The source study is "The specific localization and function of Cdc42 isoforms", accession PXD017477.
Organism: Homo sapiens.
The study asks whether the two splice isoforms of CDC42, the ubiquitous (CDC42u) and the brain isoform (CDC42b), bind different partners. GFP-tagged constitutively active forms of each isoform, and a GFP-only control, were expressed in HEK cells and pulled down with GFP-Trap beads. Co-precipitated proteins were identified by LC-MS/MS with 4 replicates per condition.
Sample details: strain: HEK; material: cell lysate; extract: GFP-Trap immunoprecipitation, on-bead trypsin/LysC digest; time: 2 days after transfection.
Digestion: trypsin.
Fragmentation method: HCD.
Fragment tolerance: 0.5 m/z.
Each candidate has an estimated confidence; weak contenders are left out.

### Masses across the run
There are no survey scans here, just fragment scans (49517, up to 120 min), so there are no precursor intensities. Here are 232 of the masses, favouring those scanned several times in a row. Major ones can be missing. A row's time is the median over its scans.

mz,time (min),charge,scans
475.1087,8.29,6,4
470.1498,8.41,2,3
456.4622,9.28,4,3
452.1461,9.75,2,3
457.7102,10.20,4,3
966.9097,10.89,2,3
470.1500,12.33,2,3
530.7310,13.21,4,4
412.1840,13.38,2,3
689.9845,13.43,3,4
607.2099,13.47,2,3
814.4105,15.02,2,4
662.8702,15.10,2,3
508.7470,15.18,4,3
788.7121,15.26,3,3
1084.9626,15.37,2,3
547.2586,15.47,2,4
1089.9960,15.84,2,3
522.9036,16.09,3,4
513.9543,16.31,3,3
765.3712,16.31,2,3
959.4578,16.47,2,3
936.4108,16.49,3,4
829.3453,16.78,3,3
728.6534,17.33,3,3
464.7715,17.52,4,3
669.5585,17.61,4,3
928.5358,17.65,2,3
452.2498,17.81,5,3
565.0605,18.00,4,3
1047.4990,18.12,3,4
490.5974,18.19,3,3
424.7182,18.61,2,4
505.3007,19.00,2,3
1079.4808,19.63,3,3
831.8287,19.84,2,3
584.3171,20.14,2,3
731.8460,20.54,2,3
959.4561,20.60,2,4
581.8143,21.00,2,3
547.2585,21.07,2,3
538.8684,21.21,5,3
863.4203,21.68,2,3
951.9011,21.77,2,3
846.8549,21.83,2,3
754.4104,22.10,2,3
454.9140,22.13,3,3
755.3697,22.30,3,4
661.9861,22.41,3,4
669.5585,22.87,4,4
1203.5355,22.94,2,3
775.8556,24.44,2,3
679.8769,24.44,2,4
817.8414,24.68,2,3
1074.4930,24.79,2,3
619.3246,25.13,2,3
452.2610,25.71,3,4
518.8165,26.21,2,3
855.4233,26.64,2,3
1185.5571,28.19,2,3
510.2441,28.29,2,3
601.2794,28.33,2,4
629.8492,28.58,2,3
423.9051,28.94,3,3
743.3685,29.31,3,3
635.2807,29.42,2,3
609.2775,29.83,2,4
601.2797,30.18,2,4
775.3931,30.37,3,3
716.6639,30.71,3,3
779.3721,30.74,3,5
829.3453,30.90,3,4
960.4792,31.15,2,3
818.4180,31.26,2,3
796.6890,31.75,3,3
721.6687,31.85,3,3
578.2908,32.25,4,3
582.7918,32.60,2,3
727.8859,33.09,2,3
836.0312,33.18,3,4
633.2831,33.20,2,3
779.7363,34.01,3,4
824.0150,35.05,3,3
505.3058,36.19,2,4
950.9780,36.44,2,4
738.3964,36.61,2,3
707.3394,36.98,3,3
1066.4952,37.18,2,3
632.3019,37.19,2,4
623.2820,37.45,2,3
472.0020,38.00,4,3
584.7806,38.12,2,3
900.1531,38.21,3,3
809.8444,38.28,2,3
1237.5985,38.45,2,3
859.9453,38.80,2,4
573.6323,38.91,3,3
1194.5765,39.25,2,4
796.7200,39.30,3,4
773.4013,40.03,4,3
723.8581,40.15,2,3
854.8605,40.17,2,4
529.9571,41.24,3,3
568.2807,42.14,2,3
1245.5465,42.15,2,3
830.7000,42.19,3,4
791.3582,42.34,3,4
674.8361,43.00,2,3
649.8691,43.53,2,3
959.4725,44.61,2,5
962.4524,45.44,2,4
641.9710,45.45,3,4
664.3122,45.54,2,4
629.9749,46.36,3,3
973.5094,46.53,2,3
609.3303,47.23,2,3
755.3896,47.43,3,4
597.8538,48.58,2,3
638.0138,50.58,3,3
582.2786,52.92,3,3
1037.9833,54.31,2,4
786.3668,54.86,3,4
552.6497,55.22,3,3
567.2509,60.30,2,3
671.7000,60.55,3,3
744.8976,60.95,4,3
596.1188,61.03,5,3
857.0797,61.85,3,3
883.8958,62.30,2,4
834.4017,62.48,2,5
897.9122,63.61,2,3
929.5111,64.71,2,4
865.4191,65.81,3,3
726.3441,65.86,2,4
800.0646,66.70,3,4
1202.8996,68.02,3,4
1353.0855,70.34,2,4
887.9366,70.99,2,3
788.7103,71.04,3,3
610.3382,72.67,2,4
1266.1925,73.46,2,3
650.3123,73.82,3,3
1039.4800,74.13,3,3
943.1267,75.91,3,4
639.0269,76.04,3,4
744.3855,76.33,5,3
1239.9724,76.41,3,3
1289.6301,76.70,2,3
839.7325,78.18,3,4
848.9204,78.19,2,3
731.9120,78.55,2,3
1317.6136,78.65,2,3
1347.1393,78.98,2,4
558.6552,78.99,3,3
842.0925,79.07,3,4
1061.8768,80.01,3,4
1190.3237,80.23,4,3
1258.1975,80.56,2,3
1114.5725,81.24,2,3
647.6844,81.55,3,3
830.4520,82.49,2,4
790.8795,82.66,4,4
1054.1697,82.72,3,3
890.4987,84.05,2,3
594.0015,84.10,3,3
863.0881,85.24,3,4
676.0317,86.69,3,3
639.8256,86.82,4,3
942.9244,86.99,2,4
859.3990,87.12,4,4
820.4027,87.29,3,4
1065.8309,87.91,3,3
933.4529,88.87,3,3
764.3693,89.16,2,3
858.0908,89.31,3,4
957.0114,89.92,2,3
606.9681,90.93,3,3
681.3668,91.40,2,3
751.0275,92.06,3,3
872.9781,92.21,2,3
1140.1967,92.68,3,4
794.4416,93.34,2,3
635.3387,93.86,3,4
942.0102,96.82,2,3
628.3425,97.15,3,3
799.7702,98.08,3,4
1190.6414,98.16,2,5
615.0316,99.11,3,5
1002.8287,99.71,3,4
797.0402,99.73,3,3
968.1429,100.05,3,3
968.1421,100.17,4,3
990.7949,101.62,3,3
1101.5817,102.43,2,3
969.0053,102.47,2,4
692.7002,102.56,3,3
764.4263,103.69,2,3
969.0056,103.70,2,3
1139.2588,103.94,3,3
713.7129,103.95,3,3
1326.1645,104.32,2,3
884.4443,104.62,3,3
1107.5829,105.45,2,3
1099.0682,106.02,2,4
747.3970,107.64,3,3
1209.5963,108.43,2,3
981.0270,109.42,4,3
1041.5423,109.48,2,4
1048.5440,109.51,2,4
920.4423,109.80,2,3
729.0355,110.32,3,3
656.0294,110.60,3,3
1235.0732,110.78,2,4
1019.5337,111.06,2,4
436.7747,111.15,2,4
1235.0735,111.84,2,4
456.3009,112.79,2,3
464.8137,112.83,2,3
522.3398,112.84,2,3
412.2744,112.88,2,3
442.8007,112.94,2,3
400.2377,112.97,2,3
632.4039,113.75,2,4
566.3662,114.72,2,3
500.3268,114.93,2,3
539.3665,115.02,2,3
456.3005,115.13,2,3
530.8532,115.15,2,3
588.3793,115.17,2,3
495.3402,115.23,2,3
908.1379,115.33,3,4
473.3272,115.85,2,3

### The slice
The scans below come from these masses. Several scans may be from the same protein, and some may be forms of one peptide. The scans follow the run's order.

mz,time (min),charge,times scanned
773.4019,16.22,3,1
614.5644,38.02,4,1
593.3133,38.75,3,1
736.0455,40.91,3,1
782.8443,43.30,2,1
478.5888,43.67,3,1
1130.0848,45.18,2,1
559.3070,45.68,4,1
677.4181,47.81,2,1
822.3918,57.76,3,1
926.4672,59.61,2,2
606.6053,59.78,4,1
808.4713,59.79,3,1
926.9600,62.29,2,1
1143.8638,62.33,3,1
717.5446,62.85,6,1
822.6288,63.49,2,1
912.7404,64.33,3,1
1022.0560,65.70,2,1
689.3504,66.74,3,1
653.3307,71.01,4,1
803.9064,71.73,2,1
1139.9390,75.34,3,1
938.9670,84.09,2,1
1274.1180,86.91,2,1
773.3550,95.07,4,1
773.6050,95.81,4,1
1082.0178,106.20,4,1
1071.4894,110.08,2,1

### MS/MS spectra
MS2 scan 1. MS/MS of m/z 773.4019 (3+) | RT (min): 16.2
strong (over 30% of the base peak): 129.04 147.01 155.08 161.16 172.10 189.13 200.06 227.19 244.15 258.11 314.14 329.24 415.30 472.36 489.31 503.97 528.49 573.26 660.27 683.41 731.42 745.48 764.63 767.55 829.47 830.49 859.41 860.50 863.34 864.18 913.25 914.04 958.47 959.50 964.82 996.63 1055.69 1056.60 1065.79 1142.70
Explained peaks: {"y1": 147.01, "y4": 489.31, "y7": 829.47, "y8": 958.47, "y9": 1055.69, "y9^2+": 528.49, "y10": 1142.70, "y16^2+": 863.34, "y17^2+": 913.25, "y20^2+": 1065.79, "b2": 189.13, "b15^2+": 745.48, "y1-H2O": 129.04, "a2": 161.16, "precursor-H2O^3+": 767.55, "y7 13C": 830.49, "y9 13C": 1056.60}
Plausible peptides:
  TSSAFVGKTPEASPEPKDQTLK (90%)

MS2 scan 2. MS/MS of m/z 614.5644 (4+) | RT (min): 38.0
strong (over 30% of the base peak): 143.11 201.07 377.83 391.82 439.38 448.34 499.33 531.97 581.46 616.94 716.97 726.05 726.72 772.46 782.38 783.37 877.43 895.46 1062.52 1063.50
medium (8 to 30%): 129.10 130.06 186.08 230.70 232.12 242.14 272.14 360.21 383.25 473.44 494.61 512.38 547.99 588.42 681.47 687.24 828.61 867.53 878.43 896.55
Explained peaks: {"y2": 232.12, "y3": 360.21, "y4": 473.44, "y5": 588.42, "y8": 877.43, "y10": 1062.52, "y10^2+": 531.97, "y11^2+": 581.46, "y12^2+": 616.94, "y13^2+": 681.47, "y14^2+": 716.97, "b5": 499.33, "b7": 782.38, "b7^2+": 391.82, "b8": 895.46, "b8^2+": 448.34, "b9^2+": 512.38, "b10^2+": 547.99, "b14^2+": 726.05, "y16-H2O^2+": 828.61, "a8": 867.53, "b7 13C": 783.37, "b8 13C": 896.55, "y10 13C": 1063.50}
Plausible peptides:
  SRTPGPWLQAEAVGQSSDDIKGR (99%)

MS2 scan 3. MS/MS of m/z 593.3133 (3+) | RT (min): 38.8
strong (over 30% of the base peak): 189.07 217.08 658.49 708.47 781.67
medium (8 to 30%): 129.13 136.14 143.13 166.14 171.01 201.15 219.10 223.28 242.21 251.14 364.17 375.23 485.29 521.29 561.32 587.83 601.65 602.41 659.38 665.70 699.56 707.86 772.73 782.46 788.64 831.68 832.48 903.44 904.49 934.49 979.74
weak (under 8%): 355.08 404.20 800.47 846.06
Explained peaks: {"y4": 375.23, "y5": 561.32, "y10^2+": 601.65, "y11^2+": 658.49, "y12^2+": 707.86, "y13^2+": 781.67, "y14^2+": 846.06, "b2": 217.08, "b3": 364.17, "y1-H2O": 129.13, "y7-H2O": 800.47, "a2": 189.07}
Plausible peptides:
  SEFVILRDEKWGGNK (99%)

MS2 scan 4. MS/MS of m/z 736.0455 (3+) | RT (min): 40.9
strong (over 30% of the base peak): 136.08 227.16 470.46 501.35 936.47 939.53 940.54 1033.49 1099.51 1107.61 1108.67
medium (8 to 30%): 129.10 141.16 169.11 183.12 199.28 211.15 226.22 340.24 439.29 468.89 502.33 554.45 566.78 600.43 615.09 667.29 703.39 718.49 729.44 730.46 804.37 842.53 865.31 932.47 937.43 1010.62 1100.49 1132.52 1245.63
Explained peaks: {"y4": 501.35, "y5": 600.43, "y6": 729.44, "y7": 842.53, "y8": 939.53, "y8^2+": 470.46, "y9": 1010.62, "y10": 1107.61, "y10^2+": 554.45, "b8": 865.31, "b9": 936.47, "b9^2+": 468.89, "b10": 1099.51, "b15^2+": 804.37, "y1-H2O": 129.10, "imm(Y)": 136.08, "y4 13C": 502.33, "y6 13C": 730.46, "b9 13C": 937.43, "y8 13C": 940.54, "b10 13C": 1100.49, "y10 13C": 1108.67}
Plausible peptides:
  SNCKPSTFAYPAPLEVPKEK (90%)

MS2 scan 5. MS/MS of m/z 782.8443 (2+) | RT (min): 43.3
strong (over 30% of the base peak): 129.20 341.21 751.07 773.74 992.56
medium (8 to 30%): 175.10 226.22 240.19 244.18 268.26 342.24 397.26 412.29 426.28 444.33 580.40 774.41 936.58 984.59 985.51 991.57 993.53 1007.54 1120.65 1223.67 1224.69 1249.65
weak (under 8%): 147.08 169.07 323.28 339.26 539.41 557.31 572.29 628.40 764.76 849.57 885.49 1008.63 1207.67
Explained peaks: {"y1": 147.08, "b2": 226.22, "b3": 341.21, "b9": 991.57, "y1-H2O": 129.20, "y2-H2O": 244.18, "y5-NH3": 557.31, "y11-NH3": 1207.67, "b3-H2O": 323.28, "a4": 444.33, "precursor-H2O^2+": 773.74}
Plausible peptides:
  QPDMETDSSKSPDK (30%)
  something unlisted (70%)

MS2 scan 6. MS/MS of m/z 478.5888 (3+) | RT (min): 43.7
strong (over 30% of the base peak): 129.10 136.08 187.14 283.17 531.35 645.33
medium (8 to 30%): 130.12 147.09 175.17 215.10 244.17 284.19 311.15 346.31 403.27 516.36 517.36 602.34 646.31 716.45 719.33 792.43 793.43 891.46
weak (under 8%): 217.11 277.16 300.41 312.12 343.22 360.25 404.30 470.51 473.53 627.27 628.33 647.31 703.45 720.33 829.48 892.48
Explained peaks: {"y1": 147.09, "y3^2+": 187.14, "y6": 703.45, "b4^2+": 215.10, "b10^2+": 531.35, "y1-H2O": 129.10, "y6-H2O^2+": 343.22}
Plausible peptides:
  AVEEKACNCLLLK (90%)

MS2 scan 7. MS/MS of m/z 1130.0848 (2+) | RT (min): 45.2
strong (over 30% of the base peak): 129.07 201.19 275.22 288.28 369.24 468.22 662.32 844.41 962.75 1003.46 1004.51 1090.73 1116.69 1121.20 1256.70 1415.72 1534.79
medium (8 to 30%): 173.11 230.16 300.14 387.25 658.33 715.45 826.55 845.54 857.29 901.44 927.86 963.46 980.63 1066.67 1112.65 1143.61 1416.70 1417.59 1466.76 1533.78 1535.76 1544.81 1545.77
Explained peaks: {"y2": 275.22, "y5": 662.32, "y8": 1003.46, "y9": 1116.69, "y12": 1415.72, "y13": 1544.81, "y17^2+": 980.63, "b2": 201.19, "b3": 300.14, "b4": 387.25, "b7": 715.45, "b8": 844.41, "b9": 901.44, "b11": 1143.61, "b12": 1256.70, "y1-H2O": 129.07, "b4-H2O": 369.24, "b5-H2O": 468.22, "b8-H2O": 826.55, "a2": 173.11, "precursor-H2O^2+": 1121.20, "b8 13C": 845.54, "y8 13C": 1004.51, "y12 13C": 1416.70, "y13 13C": 1545.77}
Plausible peptides:
  SLVSVTKEGLELPEDEEEKK (99%)

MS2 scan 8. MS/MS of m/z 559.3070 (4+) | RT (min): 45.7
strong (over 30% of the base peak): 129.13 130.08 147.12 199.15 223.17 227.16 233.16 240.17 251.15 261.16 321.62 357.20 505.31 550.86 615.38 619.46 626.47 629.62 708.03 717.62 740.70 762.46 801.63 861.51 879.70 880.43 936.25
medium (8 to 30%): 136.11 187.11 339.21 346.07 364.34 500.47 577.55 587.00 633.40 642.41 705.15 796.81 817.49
Explained peaks: {"y1": 147.12, "y5": 505.31, "y6": 642.41, "y16^2+": 801.63, "y18^2+": 879.70, "y18^3+": 587.00, "y19^2+": 936.25, "b2": 251.15, "b3": 364.34, "b6": 633.40, "b14^2+": 705.15, "b15^2+": 740.70, "b16^2+": 796.81, "b17^3+": 577.55, "y1-H2O": 129.13, "b2-H2O": 233.16, "b3-H2O": 346.07, "a2": 223.17}
Plausible peptides:
  HLLIGVSSDRGLCGAIHSSIAK (90%)

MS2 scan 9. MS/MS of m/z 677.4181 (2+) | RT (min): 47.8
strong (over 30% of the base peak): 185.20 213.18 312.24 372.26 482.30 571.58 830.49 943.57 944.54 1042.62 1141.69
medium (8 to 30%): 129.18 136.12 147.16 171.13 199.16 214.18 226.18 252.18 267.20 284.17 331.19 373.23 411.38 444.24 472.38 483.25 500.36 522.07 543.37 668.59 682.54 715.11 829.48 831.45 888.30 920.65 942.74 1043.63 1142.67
Explained peaks: {"y1": 147.16, "y3": 372.26, "y4": 500.36, "y7": 830.49, "y8": 943.57, "y8^2+": 472.38, "y9": 1042.62, "y9^2+": 522.07, "y10": 1141.69, "y10^2+": 571.58, "b2": 213.18, "b3": 312.24, "b4": 411.38, "y1-H2O": 129.18, "y4-H2O": 482.30, "a2": 185.20, "a3": 284.17, "precursor-H2O^2+": 668.59, "y3 13C": 373.23, "y4-H2O 13C": 483.25, "y7 13C": 831.45, "y8 13C": 944.54, "y9 13C": 1043.63, "y10 13C": 1142.67}
Plausible peptides:
  LVVVLCNLKPQK (90%)

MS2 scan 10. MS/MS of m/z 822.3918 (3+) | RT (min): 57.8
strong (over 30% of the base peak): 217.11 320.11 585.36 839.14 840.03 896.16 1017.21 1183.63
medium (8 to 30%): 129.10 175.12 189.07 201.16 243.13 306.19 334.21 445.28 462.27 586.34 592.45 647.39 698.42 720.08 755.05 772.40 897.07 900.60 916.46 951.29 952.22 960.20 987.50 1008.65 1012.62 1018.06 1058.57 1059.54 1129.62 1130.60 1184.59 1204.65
Explained peaks: {"y1": 175.12, "y5": 585.36, "y6": 698.42, "y8": 1012.62, "y13^2+": 755.05, "y15^2+": 839.14, "y16^2+": 896.16, "y17^2+": 960.20, "y18^2+": 1017.21, "b2": 217.11, "b3": 320.11, "b7-NH3": 772.40, "a2": 189.07, "y5 13C": 586.34}
Plausible peptides:
  SECINQNPAASSNHWQIPELAR (90%)

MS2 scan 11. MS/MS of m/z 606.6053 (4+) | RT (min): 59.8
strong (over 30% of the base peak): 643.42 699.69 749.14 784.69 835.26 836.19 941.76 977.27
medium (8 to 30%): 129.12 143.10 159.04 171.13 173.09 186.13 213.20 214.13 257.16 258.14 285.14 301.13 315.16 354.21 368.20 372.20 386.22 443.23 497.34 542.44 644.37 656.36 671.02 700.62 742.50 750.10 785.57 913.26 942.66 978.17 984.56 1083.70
Explained peaks: {"y6": 643.42, "y7": 742.50, "y9": 984.56, "y10": 1083.70, "y14^2+": 699.69, "y15^2+": 749.14, "y16^2+": 784.69, "y17^2+": 835.26, "y19^2+": 913.26, "y20^2+": 941.76, "y21^2+": 977.27, "b3": 214.13, "b4": 301.13, "b5": 372.20, "b9": 656.36, "y1-H2O": 129.12, "y2-H2O": 257.16, "y2-NH3": 258.14, "y3-NH3": 315.16, "b5-H2O": 354.21, "a3": 186.13, "a6": 443.23, "b17^2+ or y13^2+": 671.02, "y6 13C": 644.37}
Plausible peptides:
  GGVSAVAGGVTAVGSAVVNKVPLTGKK (99%)

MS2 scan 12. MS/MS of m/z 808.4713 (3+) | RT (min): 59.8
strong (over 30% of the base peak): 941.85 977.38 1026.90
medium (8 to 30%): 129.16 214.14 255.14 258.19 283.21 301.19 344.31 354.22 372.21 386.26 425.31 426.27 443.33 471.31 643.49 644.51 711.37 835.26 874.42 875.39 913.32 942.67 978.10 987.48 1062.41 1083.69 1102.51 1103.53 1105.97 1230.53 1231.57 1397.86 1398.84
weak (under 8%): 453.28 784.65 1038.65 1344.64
The same neutral mass as scan 11, at another charge and at about the same time. The peaks in common include scan 11's b5, y6, y10, y16^2+, y17^2+, y19^2+, y20^2+ and y21^2+.
Explained peaks: {"y6": 643.49, "y10": 1083.69, "y14": 1397.86, "y16^2+": 784.65, "y17^2+": 835.26, "y19^2+": 913.32, "y20^2+": 941.85, "y21^2+": 977.38, "y22^2+": 1026.90, "y23^2+": 1062.41, "y24^2+": 1105.97, "b3": 214.14, "b4": 301.19, "b5": 372.21, "b6": 471.31, "y1-H2O": 129.16, "y2-NH3": 258.19, "b4-H2O": 283.21, "b5-H2O": 354.22, "b6-H2O": 453.28, "b18-H2O^2+": 711.37, "a5": 344.31, "a6": 443.33, "y6 13C": 644.51, "y14 13C": 1398.84}
Plausible peptides:
  GGVSAVAGGVTAVGSAVVNKVPLTGKK (90%)

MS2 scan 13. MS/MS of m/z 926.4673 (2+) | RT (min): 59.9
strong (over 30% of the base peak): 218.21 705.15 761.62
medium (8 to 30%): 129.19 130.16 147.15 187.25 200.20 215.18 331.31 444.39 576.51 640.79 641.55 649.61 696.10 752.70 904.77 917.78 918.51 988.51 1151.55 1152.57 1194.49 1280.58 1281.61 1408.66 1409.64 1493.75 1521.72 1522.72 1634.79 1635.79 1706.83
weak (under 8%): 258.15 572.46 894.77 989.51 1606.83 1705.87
Explained peaks: {"y1": 147.15, "y2": 218.21, "y3": 331.31, "y4": 444.39, "y5": 572.46, "b2": 215.18, "b8": 988.51, "b9": 1151.55, "b9^2+": 576.51, "b10": 1280.58, "b10^2+": 640.79, "b11": 1408.66, "b12": 1521.72, "b12^2+": 761.62, "b13": 1634.79, "b14": 1705.87, "y1-H2O": 129.19, "y2-H2O": 200.20, "a2": 187.25, "a12": 1493.75, "a13": 1606.83, "y11-H2O^2+ or b11-H2O^2+": 696.10, "y11^2+ or b11^2+": 705.15, "precursor-H2O^2+": 917.78, "b8 13C": 989.51, "b9 13C": 1152.57, "b10 13C": 1281.61, "b11 13C": 1409.64, "b12 13C": 1522.72, "b13 13C": 1635.79, "b14 13C": 1706.83}
Plausible peptides:
  TLNDMRQEYEQLIAK (99%)

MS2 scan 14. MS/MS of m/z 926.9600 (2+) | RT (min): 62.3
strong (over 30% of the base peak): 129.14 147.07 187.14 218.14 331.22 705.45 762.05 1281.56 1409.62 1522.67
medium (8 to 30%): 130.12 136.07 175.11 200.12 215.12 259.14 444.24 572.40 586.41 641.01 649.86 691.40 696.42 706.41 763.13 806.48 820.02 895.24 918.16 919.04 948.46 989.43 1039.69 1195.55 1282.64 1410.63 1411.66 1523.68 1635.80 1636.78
Compared with scan 13, this peptide measures about 0.99 Da heavier. The peaks in common include that scan's b2, b12^2+, y1, y2, y3 and y5.
Explained peaks: {"y1": 147.07, "y2": 218.14, "y3": 331.22, "y5": 572.40, "y13^2+": 820.02, "b2": 215.12, "b8": 989.43, "b10": 1281.56, "b12": 1522.67, "b12^2+": 762.05, "b13": 1635.80, "y1-H2O": 129.14, "y2-H2O": 200.12, "a2": 187.14, "b4 or y4": 444.24, "y11-H2O^2+ or b11-H2O^2+": 696.42, "y11^2+ or b11^2+": 705.45, "y11 or b11": 1409.62, "precursor-H2O^2+": 918.16, "imm(Y)": 136.07, "b10 13C": 1282.64, "b12 13C": 1523.68, "b13 13C": 1636.78}
Plausible peptides:
  TLNDMRQ[Deamidated]EYEQLIAK (80%)
  TLN[Deamidated]DMRQEYEQLIAK (15%)
Positional isomers that this scan does not fully resolve.

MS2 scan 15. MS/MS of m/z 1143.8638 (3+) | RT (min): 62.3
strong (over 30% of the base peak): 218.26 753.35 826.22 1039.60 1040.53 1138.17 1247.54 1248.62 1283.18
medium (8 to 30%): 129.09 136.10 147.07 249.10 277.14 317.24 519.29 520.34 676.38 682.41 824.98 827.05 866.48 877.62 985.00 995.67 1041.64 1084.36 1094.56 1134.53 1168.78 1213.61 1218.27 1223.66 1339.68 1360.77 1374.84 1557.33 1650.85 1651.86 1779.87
Explained peaks: {"y1": 147.07, "y2": 218.26, "y3": 317.24, "y5": 519.29, "y6": 682.41, "y7": 753.35, "y8": 866.48, "y9": 995.67, "y10": 1094.56, "y11": 1223.66, "y12^2+": 676.38, "y15": 1650.85, "y15^2+": 826.22, "y16^2+": 877.62, "y18^2+": 985.00, "b2": 277.14, "b10": 1213.61, "b11": 1360.77, "b15": 1779.87, "b18^2+": 1039.60, "b20^2+": 1168.78, "b21^2+": 1218.27, "b24^2+": 1374.84, "b27^2+": 1557.33, "y1-H2O": 129.09, "a2": 249.10, "precursor-H2O^3+": 1138.17, "imm(Y)": 136.10}
Plausible peptides:
  YLTNAYSRDEFTNTCPSDKEVEIAYSDVAK (90%)

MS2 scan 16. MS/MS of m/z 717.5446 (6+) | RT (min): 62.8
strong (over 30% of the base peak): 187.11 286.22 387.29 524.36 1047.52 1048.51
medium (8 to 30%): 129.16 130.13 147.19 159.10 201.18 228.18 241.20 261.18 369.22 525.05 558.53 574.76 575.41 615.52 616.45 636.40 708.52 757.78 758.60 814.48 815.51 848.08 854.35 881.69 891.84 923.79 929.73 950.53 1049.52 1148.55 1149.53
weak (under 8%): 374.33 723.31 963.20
Explained peaks: {"y1": 147.19, "y2": 261.18, "y3": 374.33, "y5": 636.40, "y6": 723.31, "y10^2+": 558.53, "y11^2+": 615.52, "y13^2+": 708.52, "y27^3+": 963.20, "y1-H2O": 129.16, "b2-NH3": 241.20, "b14^2+ or y15^2+": 814.48, "y24^3+ or b23^3+": 891.84, "imm(W)": 159.10}
Plausible peptides:
  QEVRQEVEEWVASGNKRPHLSVILVGENPASHSYVLNK picked at isotope +1 (85%)
  something unlisted (15%)

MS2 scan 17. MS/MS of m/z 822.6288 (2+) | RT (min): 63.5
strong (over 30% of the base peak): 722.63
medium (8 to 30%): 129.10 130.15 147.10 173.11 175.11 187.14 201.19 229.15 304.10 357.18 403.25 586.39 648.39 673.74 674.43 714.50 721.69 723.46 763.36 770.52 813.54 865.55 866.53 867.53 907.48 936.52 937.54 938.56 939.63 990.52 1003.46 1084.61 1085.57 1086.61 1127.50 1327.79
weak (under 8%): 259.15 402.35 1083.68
Explained peaks: no assignments
Plausible peptides: no confident match

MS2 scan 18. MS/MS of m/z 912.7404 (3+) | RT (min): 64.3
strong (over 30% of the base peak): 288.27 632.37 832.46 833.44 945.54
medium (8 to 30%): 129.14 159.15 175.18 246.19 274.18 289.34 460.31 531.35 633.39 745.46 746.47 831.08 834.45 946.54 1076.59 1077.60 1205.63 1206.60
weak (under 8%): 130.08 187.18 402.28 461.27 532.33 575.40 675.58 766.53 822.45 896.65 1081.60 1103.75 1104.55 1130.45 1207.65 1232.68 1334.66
Explained peaks: {"y1": 175.18, "y2": 288.27, "y4": 460.31, "y5": 575.40, "y6": 632.37, "y7": 745.46, "y8": 832.46, "y9": 945.54, "y20^2+": 1103.75, "b2": 274.18, "b3": 402.28, "b4": 531.35, "b15^2+": 896.65, "b19^2+": 1081.60, "a2": 246.19, "imm(W)": 159.15, "y4 13C": 461.27, "b4 13C": 532.33, "y6 13C": 633.39, "y7 13C": 746.47, "y8 13C": 833.44, "y9 13C": 946.54}
Plausible peptides:
  SWKEPCQVQSCQE[-18.0106]EM[+15.9949]ISLGDGDIR (10%)
  SWKEPCQVQSCQEE[-18.0106]M[+15.9949]ISLGDGDIR (10%)
  SWKEP[+15.9949]CQVQS[-18.0106]CQEEMISLGDGDIR (10%)
  SWKEPCQVQS[-18.0106]CQEEM[+15.9949]ISLGDGDIR (10%)
  something unlisted (60%)
Positional isomers that this scan does not fully resolve.

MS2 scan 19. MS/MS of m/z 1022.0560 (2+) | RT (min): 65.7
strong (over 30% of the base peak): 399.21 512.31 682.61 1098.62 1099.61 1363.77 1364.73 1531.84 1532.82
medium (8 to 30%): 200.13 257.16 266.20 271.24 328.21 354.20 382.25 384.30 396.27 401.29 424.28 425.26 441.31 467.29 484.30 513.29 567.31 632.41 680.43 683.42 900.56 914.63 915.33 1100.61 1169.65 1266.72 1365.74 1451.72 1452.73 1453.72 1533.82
Explained peaks: {"y5": 632.41, "y10": 1098.62, "y11": 1169.65, "y12": 1266.72, "y13": 1363.77, "y13^2+": 682.61, "y15": 1531.84, "b3": 200.13, "b4": 328.21, "b5": 399.21, "b6": 512.31, "b8": 680.43, "y2-H2O": 257.16, "b5-NH3": 382.25, "a6": 484.30, "b6 13C": 513.29, "y10 13C": 1099.61, "y13 13C": 1364.73, "y15 13C": 1532.82}
Plausible peptides:
  AGAQALPAPPAPPGSQPFLQK (90%)

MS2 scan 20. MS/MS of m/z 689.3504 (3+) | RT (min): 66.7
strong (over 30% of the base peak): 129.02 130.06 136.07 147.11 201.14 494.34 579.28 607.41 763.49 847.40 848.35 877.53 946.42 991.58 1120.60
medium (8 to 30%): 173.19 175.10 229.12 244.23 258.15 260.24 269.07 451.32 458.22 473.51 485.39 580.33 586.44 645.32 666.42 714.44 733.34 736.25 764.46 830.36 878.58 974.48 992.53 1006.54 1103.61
Explained peaks: {"y1": 147.11, "y2": 260.24, "y4": 494.34, "y5": 607.41, "y7": 763.49, "y8": 877.53, "y9": 991.58, "y10": 1120.60, "b5": 579.28, "b7": 733.34, "b8": 847.40, "b9": 946.42, "y1-H2O": 129.02, "y10-NH3": 1103.61, "b11-H2O^2+": 586.44, "b16^2+ or b8-NH3": 830.36, "b5 13C": 580.33, "y7 13C": 764.46, "b8 13C": 848.35, "y8 13C": 878.58, "y9 13C": 992.53}
Plausible peptides:
  KAFCEPGNVENNGVLSFIK (90%)

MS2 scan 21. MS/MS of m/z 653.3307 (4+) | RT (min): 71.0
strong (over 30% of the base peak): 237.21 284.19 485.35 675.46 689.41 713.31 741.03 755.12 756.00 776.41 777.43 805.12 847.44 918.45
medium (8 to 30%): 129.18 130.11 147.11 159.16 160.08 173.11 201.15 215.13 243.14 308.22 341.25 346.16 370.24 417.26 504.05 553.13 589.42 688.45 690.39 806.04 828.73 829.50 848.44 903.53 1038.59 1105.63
Explained peaks: {"y1": 147.11, "y5": 589.42, "y6": 688.45, "y8": 903.53, "b2": 237.21, "b3": 308.22, "b12^2+": 675.46, "b13^2+": 741.03, "y1-H2O": 129.18, "y4-NH3": 485.35}
Plausible peptides:
  VHAIQCDVRDPDMVQNTVSELIK (90%)

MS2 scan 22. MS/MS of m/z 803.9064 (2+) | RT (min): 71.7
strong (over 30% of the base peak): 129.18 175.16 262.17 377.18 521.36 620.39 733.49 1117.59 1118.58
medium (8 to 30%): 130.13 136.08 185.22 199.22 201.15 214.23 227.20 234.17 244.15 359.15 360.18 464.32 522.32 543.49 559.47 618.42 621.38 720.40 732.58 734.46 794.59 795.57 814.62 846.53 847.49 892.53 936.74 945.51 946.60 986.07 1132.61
Explained peaks: {"y1": 175.16, "y7": 892.53, "y9": 1117.59, "y9^2+": 559.47, "b2": 262.17, "b3": 377.18, "b2-H2O": 244.15, "b3-H2O": 359.15, "a2": 234.17, "y9 13C": 1118.58}
Plausible peptides:
  NFDIPKEMTGIWR (90%)

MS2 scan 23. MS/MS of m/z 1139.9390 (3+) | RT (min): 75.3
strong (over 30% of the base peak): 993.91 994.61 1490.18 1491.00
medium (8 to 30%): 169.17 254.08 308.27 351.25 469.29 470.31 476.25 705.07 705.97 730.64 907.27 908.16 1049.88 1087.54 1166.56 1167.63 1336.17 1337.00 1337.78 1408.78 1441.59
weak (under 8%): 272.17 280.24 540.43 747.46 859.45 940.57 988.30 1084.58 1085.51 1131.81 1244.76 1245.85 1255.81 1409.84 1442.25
Explained peaks: {"y4": 469.29, "y5": 540.43, "y13": 1408.78, "y17^2+": 907.27, "y26^2+": 1336.17, "y28^2+": 1441.59, "y29^2+": 1490.18, "y29^3+": 993.91, "y31^3+": 1049.88, "y32^3+": 1087.54, "b3": 272.17, "b8": 747.46, "b24^2+": 1166.56, "b3-H2O": 254.08, "b4-H2O": 351.25, "y13^2+ or y20-H2O^3+": 705.07, "y4 13C": 470.31, "y13 13C": 1409.84}
Plausible peptides:
  ASLPAPPLPGVNSSSETPPPLPPKSPSFQAPPQK (90%)

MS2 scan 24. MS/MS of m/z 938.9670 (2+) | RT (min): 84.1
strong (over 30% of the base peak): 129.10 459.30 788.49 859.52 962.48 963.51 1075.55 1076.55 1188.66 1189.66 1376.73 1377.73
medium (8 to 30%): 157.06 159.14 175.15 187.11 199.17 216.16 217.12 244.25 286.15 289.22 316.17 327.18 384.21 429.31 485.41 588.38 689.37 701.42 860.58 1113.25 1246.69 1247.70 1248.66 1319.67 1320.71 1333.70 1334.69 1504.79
Explained peaks: {"y1": 175.15, "y2": 289.22, "y4": 459.30, "y5": 588.38, "y6": 701.42, "y7": 788.49, "y8": 859.52, "y9": 962.48, "y10": 1075.55, "y11": 1188.66, "y12": 1319.67, "y13": 1376.73, "y14": 1504.79, "b2": 157.06, "b3": 286.15, "b7": 689.37, "y3-H2O": 384.21, "a2": 129.10, "y8 13C": 860.58, "y9 13C": 963.51, "y10 13C": 1076.55, "y11 13C": 1189.66, "y12 13C": 1320.71, "y13 13C": 1377.73}
Plausible peptides:
  GVESQGMLLCASIEGINR (90%)

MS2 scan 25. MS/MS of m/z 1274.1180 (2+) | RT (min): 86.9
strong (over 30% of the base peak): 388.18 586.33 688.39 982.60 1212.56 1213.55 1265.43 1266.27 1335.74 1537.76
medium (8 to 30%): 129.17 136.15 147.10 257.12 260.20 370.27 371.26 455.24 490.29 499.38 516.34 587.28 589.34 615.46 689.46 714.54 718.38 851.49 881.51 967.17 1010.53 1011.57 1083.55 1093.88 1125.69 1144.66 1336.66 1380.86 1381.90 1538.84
Explained peaks: {"y1": 147.10, "y2": 260.20, "y3": 388.18, "y4": 516.34, "y5": 615.46, "y6": 718.38, "y7": 881.51, "y8": 1010.53, "y9": 1125.69, "y11": 1335.74, "b4": 490.29, "b5": 589.34, "b6": 688.39, "b7": 851.49, "b8": 982.60, "b9": 1083.55, "b10": 1212.56, "b13": 1537.76, "b16^2+": 967.17, "b19^2+": 1144.66, "y3-H2O": 370.27, "y3-NH3": 371.26, "y4-NH3": 499.38, "a1 or y1-H2O": 129.17, "precursor-H2O^2+": 1265.43, "imm(Y)": 136.15, "b6 13C": 689.46, "y8 13C": 1011.57, "b10 13C": 1213.55, "y11 13C": 1336.66, "b13 13C": 1538.84}
Plausible peptides:
  RGFEVVYMTEPIDEYCVQQLK (90%)

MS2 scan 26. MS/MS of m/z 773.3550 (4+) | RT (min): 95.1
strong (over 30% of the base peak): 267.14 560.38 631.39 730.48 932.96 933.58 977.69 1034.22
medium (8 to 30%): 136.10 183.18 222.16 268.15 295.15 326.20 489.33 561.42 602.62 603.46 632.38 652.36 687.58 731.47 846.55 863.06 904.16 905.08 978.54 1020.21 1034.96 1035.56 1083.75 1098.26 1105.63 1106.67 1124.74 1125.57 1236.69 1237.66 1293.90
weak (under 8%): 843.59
Explained peaks: {"y4": 489.33, "y5": 560.38, "y6": 631.39, "y7": 730.48, "y8": 843.59, "y10": 1105.63, "y11": 1236.69, "y12^2+": 687.58, "y18^2+": 1034.22, "y19^2+": 1098.26, "y22^2+": 1293.90, "y22^3+": 863.06, "y24^3+": 932.96, "b2": 295.15, "b18^2+": 1124.74, "a2": 267.14, "imm(Y)": 136.10, "y5 13C": 561.42, "y6 13C": 632.38, "y7 13C": 731.47, "y10 13C": 1106.67, "y11 13C": 1237.66}
Plausible peptides:
  MYPIDFEKDDDSNFHMDFIVAASNLR (90%)

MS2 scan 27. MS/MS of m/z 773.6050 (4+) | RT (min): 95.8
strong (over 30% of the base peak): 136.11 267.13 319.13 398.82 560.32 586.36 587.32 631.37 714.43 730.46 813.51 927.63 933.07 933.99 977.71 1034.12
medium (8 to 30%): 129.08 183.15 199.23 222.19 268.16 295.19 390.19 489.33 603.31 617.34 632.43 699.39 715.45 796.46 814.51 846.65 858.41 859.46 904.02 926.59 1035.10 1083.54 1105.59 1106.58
Explained peaks: {"y4": 489.33, "y5": 560.32, "y6": 631.37, "y7": 730.46, "y10": 1105.59, "y18^2+": 1034.12, "y24^3+": 933.07, "b2": 295.19, "a2": 267.13, "imm(Y)": 136.11, "y6 13C": 632.43, "y10 13C": 1106.58}
Plausible peptides:
  MYPIDFEKDDDSNFHMDFIVAASNLR picked at isotope +1 (90%)

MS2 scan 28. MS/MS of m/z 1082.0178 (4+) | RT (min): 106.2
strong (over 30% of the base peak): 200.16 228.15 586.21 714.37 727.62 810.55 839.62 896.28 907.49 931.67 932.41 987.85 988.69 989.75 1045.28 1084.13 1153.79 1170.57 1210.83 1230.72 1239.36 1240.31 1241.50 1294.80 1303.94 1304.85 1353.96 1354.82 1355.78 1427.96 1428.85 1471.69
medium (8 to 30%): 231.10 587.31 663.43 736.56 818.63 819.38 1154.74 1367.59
Explained peaks: {"y7": 907.49, "y16^2+": 931.67, "y20^2+": 1153.79, "y21^2+": 1210.83, "y22^2+": 1239.36, "y23^2+": 1303.94, "y24^2+": 1353.96, "y25^2+": 1427.96, "b2": 228.15, "b11": 1170.57, "b14": 1471.69, "b14^2+": 736.56, "b20^2+": 1084.13, "a2": 200.16}
Plausible peptides:
  NLSDIRGPSTEATEFTEGNFAILALGGGYLHWGHFEMMR (90%)

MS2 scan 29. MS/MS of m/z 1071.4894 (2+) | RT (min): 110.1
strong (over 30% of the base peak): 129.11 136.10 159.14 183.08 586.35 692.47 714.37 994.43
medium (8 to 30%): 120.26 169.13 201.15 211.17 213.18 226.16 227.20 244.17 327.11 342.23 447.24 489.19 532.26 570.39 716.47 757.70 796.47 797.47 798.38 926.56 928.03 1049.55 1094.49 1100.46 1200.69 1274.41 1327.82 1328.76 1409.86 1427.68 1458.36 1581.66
Explained peaks: {"y6": 586.35, "b7": 692.47, "b14": 1427.68, "y8-H2O": 796.47}
Plausible peptides:
  TMPSACTLVM[+15.9949]CSSVESGLPGR (60%)
  something unlisted (40%)

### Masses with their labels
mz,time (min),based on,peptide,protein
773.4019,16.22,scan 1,TSSAFVGKTPEASPEPKDQTLK,PSMD1
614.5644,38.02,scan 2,SRTPGPWLQAEAVGQSSDDIKGR,WIPF3
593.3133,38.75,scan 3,SEFVILRDEKWGGNK,YARS1
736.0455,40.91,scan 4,SNCKPSTFAYPAPLEVPKEK,PSMD1
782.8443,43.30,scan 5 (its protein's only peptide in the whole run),QPDMETDSSKSPDK (only a guess),"GUCA1C, if the peptide is right (rests on one peptide)"
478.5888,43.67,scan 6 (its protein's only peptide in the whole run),AVEEKACNCLLLK,ENO2 (rests on one peptide)
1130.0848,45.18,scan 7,SLVSVTKEGLELPEDEEEKK,HSP90AB1 (or a close relative)
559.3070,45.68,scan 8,HLLIGVSSDRGLCGAIHSSIAK,ATP5F1C
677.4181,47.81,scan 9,LVVVLCNLKPQK,YARS1
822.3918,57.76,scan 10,SECINQNPAASSNHWQIPELAR,TTK
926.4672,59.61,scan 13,TLNDMRQEYEQLIAK,"KRT9 (or a close relative), a contaminant"
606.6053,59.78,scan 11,GGVSAVAGGVTAVGSAVVNKVPLTGKK,TMEM263
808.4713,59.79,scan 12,GGVSAVAGGVTAVGSAVVNKVPLTGKK,TMEM263
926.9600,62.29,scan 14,TLNDMRQ[Deamidated]EYEQLIAK (site uncertain),"KRT9 (or a close relative), a contaminant"
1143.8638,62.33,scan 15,YLTNAYSRDEFTNTCPSDKEVEIAYSDVAK,CLIC4
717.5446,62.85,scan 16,QEVRQEVEEWVASGNKRPHLSVILVGENPASHSYVLNK picked at isotope +1,MTHFD2
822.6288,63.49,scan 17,unassigned,-
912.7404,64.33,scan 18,SWKEPCQVQSCQE[-18.0106]EM[+15.9949]ISLGDGDIR (only a guess),"NCAPH, if the peptide is right"
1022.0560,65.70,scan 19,AGAQALPAPPAPPGSQPFLQK,WIPF3
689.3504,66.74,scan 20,KAFCEPGNVENNGVLSFIK,YARS1
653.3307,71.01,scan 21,VHAIQCDVRDPDMVQNTVSELIK,DECR1
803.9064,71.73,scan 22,NFDIPKEMTGIWR,CLIC4
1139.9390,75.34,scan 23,ASLPAPPLPGVNSSSETPPPLPPKSPSFQAPPQK,WIPF3
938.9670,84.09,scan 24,GVESQGMLLCASIEGINR,YARS1
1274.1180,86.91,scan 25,RGFEVVYMTEPIDEYCVQQLK,HSP90AB1
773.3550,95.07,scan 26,MYPIDFEKDDDSNFHMDFIVAASNLR,UBA1
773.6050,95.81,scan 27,MYPIDFEKDDDSNFHMDFIVAASNLR picked at isotope +1,UBA1
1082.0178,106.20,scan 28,NLSDIRGPSTEATEFTEGNFAILALGGGYLHWGHFEMMR,MRPL16
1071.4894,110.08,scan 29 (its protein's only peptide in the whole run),TMPSACTLVM[+15.9949]CSSVESGLPGR (uncertain),"SFTPD, if the peptide is right (rests on one peptide)"

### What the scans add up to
- Scans 1 and 4: 2 peptides of 26S proteasome non-ATPase regulatory subunit 1 (PSMD1, Q99460). These scans cover residues 303-324 and 804-823 of its 953 residues.
- Scans 2, 19 and 23: 3 peptides of WAS/WASL-interacting protein family member 3 (WIPF3, A6NGB9). These scans cover residues 306-360 and 451-473 of its 483 residues.
- Scans 3, 9, 20 and 24: 4 peptides of Tyrosine--tRNA ligase, cytoplasmic (YARS1, P54577). These scans cover residues 247-265, 273-287, 419-430 and 433-450 of its 528 residues.
- Scans 7 and 25: 2 peptides of Heat shock protein HSP 90-beta (HSP90AB1, P08238). These scans cover residues 506-526 and 532-551 of its 724 residues. 1 of the peptides could also come from a close relative.
- Scans 15 and 22: 2 peptides of Chloride intracellular channel protein 4 (CLIC4, Q9Y696). These scans cover residues 207-249 of its 253 residues.